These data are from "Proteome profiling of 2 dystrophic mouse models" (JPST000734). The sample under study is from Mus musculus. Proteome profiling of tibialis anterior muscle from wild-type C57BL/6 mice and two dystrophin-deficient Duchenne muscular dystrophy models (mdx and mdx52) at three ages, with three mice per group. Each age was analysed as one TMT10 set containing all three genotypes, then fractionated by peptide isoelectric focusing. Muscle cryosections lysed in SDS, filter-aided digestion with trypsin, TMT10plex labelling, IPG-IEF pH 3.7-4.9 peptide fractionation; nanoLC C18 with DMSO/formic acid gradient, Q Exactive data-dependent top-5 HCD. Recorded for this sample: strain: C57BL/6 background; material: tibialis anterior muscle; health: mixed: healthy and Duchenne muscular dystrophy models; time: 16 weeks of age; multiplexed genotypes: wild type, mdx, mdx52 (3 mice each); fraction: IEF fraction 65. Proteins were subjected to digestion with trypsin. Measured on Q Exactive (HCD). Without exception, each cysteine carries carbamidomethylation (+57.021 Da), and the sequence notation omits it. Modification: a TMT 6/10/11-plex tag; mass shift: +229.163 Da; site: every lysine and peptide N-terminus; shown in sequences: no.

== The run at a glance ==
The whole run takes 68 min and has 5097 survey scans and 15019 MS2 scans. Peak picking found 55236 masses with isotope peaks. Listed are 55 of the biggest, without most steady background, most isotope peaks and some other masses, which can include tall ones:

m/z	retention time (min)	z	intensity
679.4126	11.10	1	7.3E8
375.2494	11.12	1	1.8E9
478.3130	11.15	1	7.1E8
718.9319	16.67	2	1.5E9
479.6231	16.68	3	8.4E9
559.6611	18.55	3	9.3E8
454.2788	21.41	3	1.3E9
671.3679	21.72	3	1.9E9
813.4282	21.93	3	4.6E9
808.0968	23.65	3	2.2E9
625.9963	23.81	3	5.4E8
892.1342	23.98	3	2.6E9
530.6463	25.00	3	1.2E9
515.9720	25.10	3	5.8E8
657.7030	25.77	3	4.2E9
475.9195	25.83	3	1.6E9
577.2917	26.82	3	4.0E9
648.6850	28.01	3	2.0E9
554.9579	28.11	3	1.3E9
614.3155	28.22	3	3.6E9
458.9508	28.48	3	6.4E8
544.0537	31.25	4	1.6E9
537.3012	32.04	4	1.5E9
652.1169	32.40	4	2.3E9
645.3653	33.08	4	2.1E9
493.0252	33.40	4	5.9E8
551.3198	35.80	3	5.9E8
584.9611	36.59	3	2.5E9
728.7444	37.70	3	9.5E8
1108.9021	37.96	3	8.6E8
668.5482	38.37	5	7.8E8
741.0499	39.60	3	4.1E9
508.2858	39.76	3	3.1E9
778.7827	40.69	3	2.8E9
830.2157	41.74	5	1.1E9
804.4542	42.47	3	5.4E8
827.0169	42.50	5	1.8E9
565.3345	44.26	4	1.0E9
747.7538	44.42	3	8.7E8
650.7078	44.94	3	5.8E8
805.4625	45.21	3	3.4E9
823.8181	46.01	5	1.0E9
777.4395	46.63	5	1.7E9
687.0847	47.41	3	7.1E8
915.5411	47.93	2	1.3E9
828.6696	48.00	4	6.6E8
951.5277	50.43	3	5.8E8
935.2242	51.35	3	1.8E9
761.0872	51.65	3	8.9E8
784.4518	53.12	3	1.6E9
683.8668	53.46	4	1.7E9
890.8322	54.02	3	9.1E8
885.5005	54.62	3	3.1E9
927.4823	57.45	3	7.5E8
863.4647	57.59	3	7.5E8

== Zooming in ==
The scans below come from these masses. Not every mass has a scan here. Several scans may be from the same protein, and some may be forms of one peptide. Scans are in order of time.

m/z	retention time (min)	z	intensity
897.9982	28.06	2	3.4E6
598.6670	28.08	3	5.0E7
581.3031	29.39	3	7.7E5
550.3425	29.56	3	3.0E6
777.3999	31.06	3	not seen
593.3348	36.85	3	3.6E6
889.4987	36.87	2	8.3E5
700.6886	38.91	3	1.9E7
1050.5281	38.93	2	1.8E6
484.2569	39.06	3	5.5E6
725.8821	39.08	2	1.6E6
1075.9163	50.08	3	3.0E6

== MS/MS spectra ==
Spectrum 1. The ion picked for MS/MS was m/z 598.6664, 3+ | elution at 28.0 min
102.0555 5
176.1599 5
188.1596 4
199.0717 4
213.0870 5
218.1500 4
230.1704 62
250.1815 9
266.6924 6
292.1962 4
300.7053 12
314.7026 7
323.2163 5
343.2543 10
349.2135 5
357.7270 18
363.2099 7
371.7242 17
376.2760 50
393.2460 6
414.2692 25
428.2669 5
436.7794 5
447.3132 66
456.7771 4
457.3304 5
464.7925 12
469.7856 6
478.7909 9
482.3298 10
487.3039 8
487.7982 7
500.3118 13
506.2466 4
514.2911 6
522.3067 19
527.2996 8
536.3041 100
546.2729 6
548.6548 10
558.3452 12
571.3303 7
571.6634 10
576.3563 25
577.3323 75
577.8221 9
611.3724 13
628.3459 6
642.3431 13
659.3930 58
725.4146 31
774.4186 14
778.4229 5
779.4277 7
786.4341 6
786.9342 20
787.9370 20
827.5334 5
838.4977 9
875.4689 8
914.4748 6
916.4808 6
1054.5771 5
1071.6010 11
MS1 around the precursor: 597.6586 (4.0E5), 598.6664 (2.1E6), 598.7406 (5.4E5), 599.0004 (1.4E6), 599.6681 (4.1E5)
Interpretation: LRENLTDM[+15.9949]EAK
Posterior probability: 0.99
Explained peaks: 536.30 -> b7(2+) | 577.33 -> precursor-64(3+) | 447.31 -> y2 | 230.17 -> tag ion | 659.39 -> y4-64 | 376.28 -> y1 | 725.41 -> b4-17 | 576.36 -> y3 | 371.72 -> b4(2+) | 774.42 -> y5-64 | 611.37 -> b3-17 | 558.35 -> y3-18 | 1071.60 -> b7 | 343.25 -> b1 | 482.33 -> b2-17 | 838.50 -> b5-17 | 250.18 -> b2(2+) | 478.79 -> b6(2+) | 527.30 -> b7-18(2+) | 875.47 -> y6-64 | 314.70 -> b3(2+) | 363.21 -> b4-17(2+) | 469.79 -> b6-18(2+) | 428.27 -> b5(2+) | 102.06 -> immonium E | 1054.58 -> b7-17

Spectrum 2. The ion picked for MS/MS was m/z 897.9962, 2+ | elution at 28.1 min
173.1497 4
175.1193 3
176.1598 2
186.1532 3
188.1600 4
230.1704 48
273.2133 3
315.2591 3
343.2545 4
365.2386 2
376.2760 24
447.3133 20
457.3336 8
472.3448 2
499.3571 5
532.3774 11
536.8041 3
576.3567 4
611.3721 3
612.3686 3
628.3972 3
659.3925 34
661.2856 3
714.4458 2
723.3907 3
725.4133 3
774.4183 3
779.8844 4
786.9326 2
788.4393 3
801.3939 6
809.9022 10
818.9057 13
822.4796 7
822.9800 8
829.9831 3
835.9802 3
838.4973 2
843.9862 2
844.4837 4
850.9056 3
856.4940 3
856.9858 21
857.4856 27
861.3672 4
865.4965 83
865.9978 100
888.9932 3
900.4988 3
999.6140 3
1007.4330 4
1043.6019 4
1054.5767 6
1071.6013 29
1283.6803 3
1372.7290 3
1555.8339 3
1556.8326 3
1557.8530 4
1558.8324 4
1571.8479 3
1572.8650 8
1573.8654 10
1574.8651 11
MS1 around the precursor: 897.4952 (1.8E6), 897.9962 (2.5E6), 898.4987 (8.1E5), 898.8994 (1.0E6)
Interpretation: LRENLTDM[+15.9949]EAK with an M+1 precursor
Posterior probability: 0.99
Explained peaks: 866.00 -> precursor-64(2+) iso1 | 865.50 -> precursor-64(2+) | 230.17 -> tag ion | 659.39 -> y4-64 | 1071.60 -> b7 | 376.28 -> y1 | 447.31 -> y2 | 1054.58 -> b7-17 | 499.36 -> b2 | 343.25 -> b1 | 1043.60 -> a7 | 576.36 -> y3 | 1283.68 -> b9-64 | 315.26 -> a1 | 774.42 -> y5-64 | 723.39 -> y4 | 611.37 -> b3-17 | 725.41 -> b4-17 | 628.40 -> b3 | 838.50 -> b5-17

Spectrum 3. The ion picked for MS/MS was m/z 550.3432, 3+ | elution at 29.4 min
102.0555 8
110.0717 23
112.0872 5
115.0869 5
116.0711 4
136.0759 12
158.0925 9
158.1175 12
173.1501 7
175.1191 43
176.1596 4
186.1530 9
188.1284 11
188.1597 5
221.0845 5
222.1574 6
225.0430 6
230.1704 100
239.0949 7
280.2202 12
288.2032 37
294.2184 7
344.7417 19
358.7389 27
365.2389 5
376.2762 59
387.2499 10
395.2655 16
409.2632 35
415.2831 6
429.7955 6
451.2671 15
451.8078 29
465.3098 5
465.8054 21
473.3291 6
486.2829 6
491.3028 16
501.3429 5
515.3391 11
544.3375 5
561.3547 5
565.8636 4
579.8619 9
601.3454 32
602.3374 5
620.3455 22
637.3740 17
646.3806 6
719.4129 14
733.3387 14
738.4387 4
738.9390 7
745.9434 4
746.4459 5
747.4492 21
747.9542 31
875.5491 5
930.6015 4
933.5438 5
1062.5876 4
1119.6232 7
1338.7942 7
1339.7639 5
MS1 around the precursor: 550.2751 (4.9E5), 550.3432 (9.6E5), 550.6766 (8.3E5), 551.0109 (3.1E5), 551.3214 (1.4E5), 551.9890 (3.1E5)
Interpretation: KETLVEDK
Posterior probability: 0.99
Explained peaks: 230.17 -> tag ion | 376.28 -> y1 | 409.26 -> b3(2+) | 358.74 -> b2(2+) | 620.35 -> y3 | 465.81 -> b4(2+) | 637.37 -> b7(2+) | 491.30 -> y2 | 719.41 -> y4 | 515.34 -> b5(2+) | 579.86 -> b6(2+) | 102.06 -> immonium E | 294.22 -> b1(2+) | 602.34 -> y3-18 | 933.54 -> y6 | 544.34 -> precursor-18(3+) | 930.60 -> b4 | 1062.59 -> y7

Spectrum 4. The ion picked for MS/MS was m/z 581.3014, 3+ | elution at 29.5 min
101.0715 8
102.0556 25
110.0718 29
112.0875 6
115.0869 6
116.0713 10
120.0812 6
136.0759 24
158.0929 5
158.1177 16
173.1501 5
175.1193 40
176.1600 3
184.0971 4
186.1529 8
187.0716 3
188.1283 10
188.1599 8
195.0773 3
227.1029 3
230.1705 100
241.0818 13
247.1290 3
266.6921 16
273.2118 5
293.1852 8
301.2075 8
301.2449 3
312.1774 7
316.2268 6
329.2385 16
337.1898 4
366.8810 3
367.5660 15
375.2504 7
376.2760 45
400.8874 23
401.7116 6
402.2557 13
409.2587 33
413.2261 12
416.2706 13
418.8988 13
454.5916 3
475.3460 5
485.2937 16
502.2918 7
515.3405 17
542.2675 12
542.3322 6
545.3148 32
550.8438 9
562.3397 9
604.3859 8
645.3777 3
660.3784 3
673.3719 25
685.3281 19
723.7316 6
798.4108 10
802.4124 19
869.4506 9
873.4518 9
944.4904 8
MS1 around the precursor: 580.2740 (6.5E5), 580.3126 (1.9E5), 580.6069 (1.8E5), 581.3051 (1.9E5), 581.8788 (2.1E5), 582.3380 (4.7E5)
Interpretation: VSEQEAALE[+14.0157]ETHR
Posterior probability: 0.85
Explained peaks: 230.17 -> tag ion | 175.12 -> y1 | 545.31 -> b3 | 110.07 -> immonium H | 102.06 -> immonium E | 673.37 -> b4 | 685.33 -> y5 | 802.41 -> b5 | 329.24 -> b1 | 416.27 -> b2 | 413.23 -> y3 | 542.27 -> y4 | 798.41 -> y6 | 869.45 -> y7 | 873.45 -> b6 | 944.49 -> b7 | 101.07 -> immonium Q | 312.18 -> y2 | 112.09 -> immonium R-17 | 158.09 -> y1-17 | 645.38 -> a4 | 301.24 -> a1

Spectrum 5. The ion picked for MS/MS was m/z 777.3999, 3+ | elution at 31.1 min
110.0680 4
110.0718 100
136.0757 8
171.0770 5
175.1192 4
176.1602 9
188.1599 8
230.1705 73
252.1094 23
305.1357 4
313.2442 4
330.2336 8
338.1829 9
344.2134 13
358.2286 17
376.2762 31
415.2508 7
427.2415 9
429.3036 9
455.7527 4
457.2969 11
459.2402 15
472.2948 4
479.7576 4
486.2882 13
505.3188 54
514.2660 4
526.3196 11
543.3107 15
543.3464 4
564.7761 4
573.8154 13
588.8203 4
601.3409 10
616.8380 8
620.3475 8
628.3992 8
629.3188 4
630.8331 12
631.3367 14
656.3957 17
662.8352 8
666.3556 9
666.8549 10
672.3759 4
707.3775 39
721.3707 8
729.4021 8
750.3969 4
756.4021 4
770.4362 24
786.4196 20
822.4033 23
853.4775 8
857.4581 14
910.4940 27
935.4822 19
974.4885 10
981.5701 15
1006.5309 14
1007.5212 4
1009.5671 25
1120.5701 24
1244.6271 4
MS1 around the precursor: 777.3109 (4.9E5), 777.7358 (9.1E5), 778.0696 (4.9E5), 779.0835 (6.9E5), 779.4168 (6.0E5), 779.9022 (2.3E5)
Interpretation: QGAGLNM[+15.9949]GVHNALDSDEK
Posterior probability: 0.99
Explained peaks: 110.07 -> immonium H | 230.17 -> tag ion | 505.32 -> y2 | 707.38 -> y4 | 376.28 -> y1 | 910.49 -> b8-64 | 1009.57 -> b9-64 | 770.44 -> b6 | 1120.57 -> y8 | 822.40 -> y5 | 252.11 -> internal HN | 935.48 -> y6 | 358.23 -> b1 | 656.40 -> b5 | 543.31 -> b4 | 459.24 -> y6-18(2+) | 1006.53 -> y7 | 486.29 -> b3 | 974.49 -> b8 | 662.84 -> b11(2+) | 330.23 -> a1 | 628.40 -> a5 | 853.48 -> b7-64 | 620.35 -> y3 | 415.25 -> b2 | 629.32 -> y9(2+)

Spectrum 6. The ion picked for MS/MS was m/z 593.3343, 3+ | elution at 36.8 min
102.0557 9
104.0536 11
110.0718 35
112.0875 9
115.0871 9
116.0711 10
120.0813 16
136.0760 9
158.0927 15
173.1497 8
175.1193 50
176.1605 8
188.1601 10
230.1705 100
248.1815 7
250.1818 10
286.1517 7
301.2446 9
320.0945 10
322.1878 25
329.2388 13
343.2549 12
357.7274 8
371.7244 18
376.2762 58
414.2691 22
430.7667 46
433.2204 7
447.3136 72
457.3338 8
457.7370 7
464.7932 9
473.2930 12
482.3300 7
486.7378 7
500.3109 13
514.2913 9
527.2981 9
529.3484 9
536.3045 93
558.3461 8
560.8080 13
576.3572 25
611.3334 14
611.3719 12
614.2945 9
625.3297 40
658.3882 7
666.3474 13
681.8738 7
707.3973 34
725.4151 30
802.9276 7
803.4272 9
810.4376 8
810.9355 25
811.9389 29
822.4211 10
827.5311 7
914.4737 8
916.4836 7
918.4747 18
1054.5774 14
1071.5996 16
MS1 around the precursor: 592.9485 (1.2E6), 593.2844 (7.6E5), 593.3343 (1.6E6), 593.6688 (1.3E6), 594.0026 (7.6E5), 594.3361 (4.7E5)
Compared with scan 1, the neutral mass is about 16.00 Da lighter. The peaks in common include scan 1's b1, b2(2+), b4(2+), b7, b7(2+), y1, y2 and y3.
Interpretation: LRENLTDMEAK
Posterior probability: 0.99
Explained peaks: 230.17 -> tag ion | 536.30 -> b7(2+) | 447.31 -> y2 | 376.28 -> y1 | 707.40 -> y4 | 725.42 -> b4-17 | 576.36 -> y3 | 371.72 -> b4(2+) | 1071.60 -> b7 | 1054.58 -> b7-17 | 666.35 -> b9(2+) | 611.37 -> b3-17 | 343.25 -> b1 | 104.05 -> immonium M | 822.42 -> y5 | 250.18 -> b2(2+) | 102.06 -> immonium E | 112.09 -> immonium R-17 | 527.30 -> b7-18(2+) | 558.35 -> y3-18 | 482.33 -> b2-17

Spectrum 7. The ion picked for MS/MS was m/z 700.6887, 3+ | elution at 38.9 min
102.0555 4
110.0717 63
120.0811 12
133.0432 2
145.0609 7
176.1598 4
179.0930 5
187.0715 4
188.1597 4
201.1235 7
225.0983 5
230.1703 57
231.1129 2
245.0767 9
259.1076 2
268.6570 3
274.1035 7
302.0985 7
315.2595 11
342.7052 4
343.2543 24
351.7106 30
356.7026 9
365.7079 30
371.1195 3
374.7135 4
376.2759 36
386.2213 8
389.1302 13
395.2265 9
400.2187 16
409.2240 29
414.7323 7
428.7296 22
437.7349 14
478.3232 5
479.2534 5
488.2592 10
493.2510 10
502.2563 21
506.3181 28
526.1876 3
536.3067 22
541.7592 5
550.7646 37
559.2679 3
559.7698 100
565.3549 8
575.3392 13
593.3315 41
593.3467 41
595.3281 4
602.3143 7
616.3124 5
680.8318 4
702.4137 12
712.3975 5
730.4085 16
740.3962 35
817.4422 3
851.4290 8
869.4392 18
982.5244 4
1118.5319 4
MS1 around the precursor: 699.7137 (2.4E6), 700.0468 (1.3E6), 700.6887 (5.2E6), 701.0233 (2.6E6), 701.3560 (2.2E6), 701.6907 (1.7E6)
Interpretation: IYSHSGEDIEFGCK
Posterior probability: 0.99
Explained peaks: 559.77 -> b8(2+) | 110.07 -> immonium H | 230.17 -> tag ion | 593.35 -> b3 | 593.33 -> y3 | 550.76 -> b8-18(2+) | 376.28 -> y1 | 740.40 -> y4 | 365.71 -> b4(2+) | 409.22 -> b5(2+) | 506.32 -> b2 | 343.25 -> b1 | 536.31 -> y2 | 428.73 -> b6-18(2+) | 502.26 -> b7(2+) | 869.44 -> y5 | 730.41 -> b4 | 400.22 -> b5-18(2+) | 437.73 -> b6(2+) | 389.13 -> internal SGED | 575.34 -> b3-18 | 120.08 -> immonium F | 702.41 -> a4 | 315.26 -> a1 | 493.25 -> b7-18(2+) | 245.08 -> internal ED | 356.70 -> b4-18(2+) | 851.43 -> y5-18 | 565.35 -> a3 | 302.10 -> internal GED | 274.10 -> internal SGE | 145.06 -> internal SG | 616.31 -> b9(2+) | 225.10 -> internal SH | 712.40 -> b4-18 | 478.32 -> a2 | 982.52 -> y6 | 1118.53 -> b8 | 680.83 -> b10(2+) | 187.07 -> internal GE | 102.06 -> immonium E | 817.44 -> b5 | 268.66 -> y2(2+) | 133.04 -> immonium C(cam)

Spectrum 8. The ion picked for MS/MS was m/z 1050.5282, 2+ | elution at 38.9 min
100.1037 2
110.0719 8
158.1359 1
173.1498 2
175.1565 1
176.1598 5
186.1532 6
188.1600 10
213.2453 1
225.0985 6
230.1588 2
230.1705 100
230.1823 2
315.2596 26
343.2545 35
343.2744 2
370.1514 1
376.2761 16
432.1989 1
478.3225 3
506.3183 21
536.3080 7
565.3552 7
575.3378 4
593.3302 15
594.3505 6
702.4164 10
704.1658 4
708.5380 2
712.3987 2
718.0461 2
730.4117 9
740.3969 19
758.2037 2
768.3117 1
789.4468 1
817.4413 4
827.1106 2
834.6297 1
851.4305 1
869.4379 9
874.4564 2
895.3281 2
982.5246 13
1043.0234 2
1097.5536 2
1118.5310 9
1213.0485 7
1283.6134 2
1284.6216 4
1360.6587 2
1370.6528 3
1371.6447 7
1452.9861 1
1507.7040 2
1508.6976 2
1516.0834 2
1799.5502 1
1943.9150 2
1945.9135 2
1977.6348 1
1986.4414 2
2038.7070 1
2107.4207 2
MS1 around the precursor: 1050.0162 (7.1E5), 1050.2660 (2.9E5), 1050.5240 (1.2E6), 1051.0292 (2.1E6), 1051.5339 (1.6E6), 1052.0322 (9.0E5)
Same neutral mass as scan 7, at another charge and at about the same time. The peaks in common include that scan's b5, b8, y1, y2, y3, y4, y5 and y6.
Interpretation: IYSHSGEDIEFGCK
Posterior probability: 0.99
Explained peaks: 230.17 -> tag ion | 343.25 -> b1 | 315.26 -> a1 | 506.32 -> b2 | 740.40 -> y4 | 376.28 -> y1 | 593.33 -> y3 | 982.52 -> y6 | 702.42 -> a4 | 730.41 -> b4 | 1118.53 -> b8 | 869.44 -> y5 | 110.07 -> immonium H | 565.36 -> a3 | 536.31 -> y2 | 225.10 -> internal SH | 575.34 -> b3-18 | 817.44 -> b5 | 1370.65 -> y10 | 478.32 -> a2 | 1097.55 -> y7 | 1360.66 -> b10 | 712.40 -> b4-18 | 1283.61 -> y9 | 874.46 -> b6 | 789.45 -> a5 | 851.43 -> y5-18

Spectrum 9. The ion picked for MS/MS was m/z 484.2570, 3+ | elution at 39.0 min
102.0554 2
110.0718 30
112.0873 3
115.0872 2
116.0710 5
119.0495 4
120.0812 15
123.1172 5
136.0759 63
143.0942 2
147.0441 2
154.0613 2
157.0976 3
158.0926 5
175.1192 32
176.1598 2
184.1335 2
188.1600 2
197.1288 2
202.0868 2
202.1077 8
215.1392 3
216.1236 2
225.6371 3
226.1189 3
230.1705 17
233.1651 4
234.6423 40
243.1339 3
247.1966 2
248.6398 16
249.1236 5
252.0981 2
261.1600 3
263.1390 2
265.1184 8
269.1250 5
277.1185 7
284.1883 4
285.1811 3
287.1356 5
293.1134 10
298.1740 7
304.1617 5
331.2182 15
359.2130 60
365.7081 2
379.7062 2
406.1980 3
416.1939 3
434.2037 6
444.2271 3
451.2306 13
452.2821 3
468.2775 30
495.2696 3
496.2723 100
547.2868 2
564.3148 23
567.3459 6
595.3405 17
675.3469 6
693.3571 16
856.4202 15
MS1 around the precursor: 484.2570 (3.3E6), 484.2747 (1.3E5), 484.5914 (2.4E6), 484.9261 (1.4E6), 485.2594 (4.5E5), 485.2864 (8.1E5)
Interpretation: EHVYELFER
Posterior probability: 0.99
Explained peaks: 496.27 -> b2 | 136.08 -> immonium Y | 359.21 -> b1 | 175.12 -> y1 | 468.28 -> a2 | 110.07 -> immonium H | 564.31 -> y4 | 595.34 -> b3 | 230.17 -> tag ion | 248.64 -> b2(2+) | 693.36 -> y5 | 856.42 -> y6 | 120.08 -> immonium F | 331.22 -> a1 | 451.23 -> y3 | 293.11 -> internal YE | 265.12 -> internal YE-28 | 277.12 -> internal FE | 298.17 -> b3(2+) | 675.35 -> y5-18 | 567.35 -> a3 | 434.20 -> y3-17 | 287.14 -> y2-17 | 158.09 -> y1-17 | 249.12 -> internal FE-28 | 304.16 -> y2 | 233.17 -> internal LF-28 | 444.23 -> b5(2+) | 406.20 -> internal YEL | 112.09 -> immonium R-17 | 226.12 -> y3(2+) | 261.16 -> internal LF | 215.14 -> internal EL-28 | 243.13 -> internal EL | 102.06 -> immonium E | 379.71 -> b4(2+) | 263.14 -> internal VY | 547.29 -> y4-17

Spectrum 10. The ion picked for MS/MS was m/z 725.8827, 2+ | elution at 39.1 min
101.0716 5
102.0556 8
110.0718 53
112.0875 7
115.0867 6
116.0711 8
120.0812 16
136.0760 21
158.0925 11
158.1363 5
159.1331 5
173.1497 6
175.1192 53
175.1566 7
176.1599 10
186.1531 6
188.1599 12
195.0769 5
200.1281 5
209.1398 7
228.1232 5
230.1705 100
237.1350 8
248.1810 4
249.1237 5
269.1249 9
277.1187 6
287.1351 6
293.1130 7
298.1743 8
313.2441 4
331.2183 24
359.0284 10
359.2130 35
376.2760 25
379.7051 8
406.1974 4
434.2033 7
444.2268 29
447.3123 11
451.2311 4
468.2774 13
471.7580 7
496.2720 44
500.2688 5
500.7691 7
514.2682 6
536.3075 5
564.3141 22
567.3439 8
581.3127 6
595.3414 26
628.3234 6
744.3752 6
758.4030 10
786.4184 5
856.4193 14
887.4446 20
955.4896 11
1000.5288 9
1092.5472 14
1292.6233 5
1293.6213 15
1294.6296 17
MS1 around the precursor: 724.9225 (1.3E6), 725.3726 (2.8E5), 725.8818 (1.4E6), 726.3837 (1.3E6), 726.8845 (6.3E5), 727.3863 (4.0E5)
The same neutral mass as scan 9, in a different charge state and at about the same time. Shared peaks include scan 9's b2, b3, b4(2+), b5(2+), y1, y3, y4 and y6.
Interpretation: EHVYELFER
Posterior probability: 0.99
Explained peaks: 230.17 -> tag ion | 110.07 -> immonium H | 175.12 -> y1 | 496.27 -> b2 | 359.21 -> b1 | 444.23 -> b5(2+) | 595.34 -> b3 | 331.22 -> a1 | 564.31 -> y4 | 136.08 -> immonium Y | 887.44 -> b5 | 120.08 -> immonium F | 856.42 -> y6 | 1092.55 -> y8 | 468.28 -> a2 | 158.09 -> y1-17 | 955.49 -> y7 | 758.40 -> b4 | 1000.53 -> b6 | 237.14 -> internal HV | 102.06 -> immonium E | 379.71 -> b4(2+) | 567.34 -> a3 | 434.20 -> y3-17 | 209.14 -> internal HV-28 | 500.77 -> b6(2+) | 293.11 -> internal YE | 112.09 -> immonium R-17 | 277.12 -> internal FE | 287.14 -> y2-17 | 249.12 -> internal FE-28 | 406.20 -> internal YEL | 451.23 -> y3

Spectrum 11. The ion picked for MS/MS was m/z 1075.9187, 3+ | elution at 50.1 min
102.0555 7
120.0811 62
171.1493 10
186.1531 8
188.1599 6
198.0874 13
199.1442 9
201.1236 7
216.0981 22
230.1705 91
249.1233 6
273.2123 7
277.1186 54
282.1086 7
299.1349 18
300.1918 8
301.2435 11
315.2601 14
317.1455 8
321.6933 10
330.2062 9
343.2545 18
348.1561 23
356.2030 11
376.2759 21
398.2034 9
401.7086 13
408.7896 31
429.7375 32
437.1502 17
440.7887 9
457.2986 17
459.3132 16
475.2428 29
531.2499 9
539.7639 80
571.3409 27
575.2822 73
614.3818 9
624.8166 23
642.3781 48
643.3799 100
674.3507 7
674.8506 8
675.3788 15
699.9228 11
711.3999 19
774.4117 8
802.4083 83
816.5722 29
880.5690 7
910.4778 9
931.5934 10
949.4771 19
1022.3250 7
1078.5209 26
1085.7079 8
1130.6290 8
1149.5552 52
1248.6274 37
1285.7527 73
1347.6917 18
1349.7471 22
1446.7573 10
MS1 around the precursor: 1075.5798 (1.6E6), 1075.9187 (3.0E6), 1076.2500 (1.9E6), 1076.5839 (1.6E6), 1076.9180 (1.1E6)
Interpretation: INNACFEAVVVTNTIPQEDKM[+15.9949]K with an M+1 precursor
Posterior probability: 0.98
Explained peaks: 643.38 -> y7-64(2+) | 230.17 -> tag ion | 802.41 -> b5 | 1285.75 -> y7-64 | 120.08 -> immonium F | 1149.56 -> b8 | 642.38 -> b4 | 1248.63 -> b9 | 408.79 -> y3-64(2+) | 816.57 -> y3-64 | 571.34 -> b3 | 1078.52 -> b7 | 348.16 -> internal FEA | 1349.75 -> y7 | 376.28 -> y1 | 949.48 -> b6 | 1347.69 -> b10 | 299.13 -> internal TNT-18 | 343.25 -> b1 | 457.30 -> b2 | 437.15 -> internal CFE | 459.31 -> y2-64 | 675.38 -> y7(2+) | 315.26 -> a1 | 931.59 -> y4-64 | 1446.76 -> b11 | 440.79 -> y3(2+) | 614.38 -> a4 | 317.15 -> internal TNT | 774.41 -> a5 | 300.19 -> internal VVT | 880.57 -> y3 | 102.06 -> immonium E

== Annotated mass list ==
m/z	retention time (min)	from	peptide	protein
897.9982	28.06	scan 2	LRENLTDM[+15.9949]EAK with an M+1 precursor	Clip1
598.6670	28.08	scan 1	LRENLTDM[+15.9949]EAK	Clip1
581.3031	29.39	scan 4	VSEQEAALE[+14.0157]ETHR	Dmd
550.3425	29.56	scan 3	KETLVEDK	Dmd
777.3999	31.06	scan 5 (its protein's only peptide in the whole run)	QGAGLNM[+15.9949]GVHNALDSDEK	Myo1g (rests on one peptide)
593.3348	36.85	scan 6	LRENLTDMEAK	Clip1
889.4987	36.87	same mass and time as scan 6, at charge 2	LRENLTDMEAK	Clip1
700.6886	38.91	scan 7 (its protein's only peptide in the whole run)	IYSHSGEDIEFGCK	Cfh (rests on one peptide)
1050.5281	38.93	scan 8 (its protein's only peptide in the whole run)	IYSHSGEDIEFGCK	Cfh (rests on one peptide)
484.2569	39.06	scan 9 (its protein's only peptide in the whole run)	EHVYELFER	Sart3 (rests on one peptide)
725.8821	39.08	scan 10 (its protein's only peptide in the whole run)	EHVYELFER	Sart3 (rests on one peptide)
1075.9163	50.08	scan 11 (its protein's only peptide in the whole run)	INNACFEAVVVTNTIPQEDKM[+15.9949]K with an M+1 precursor	Prps1 (rests on one peptide)

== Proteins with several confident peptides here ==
- Scans 3 and 4: 2 peptides of Dystrophin (Dmd, P11531). These scans cover residues 1647-1654 and 2670-2682 of its 3678 residues.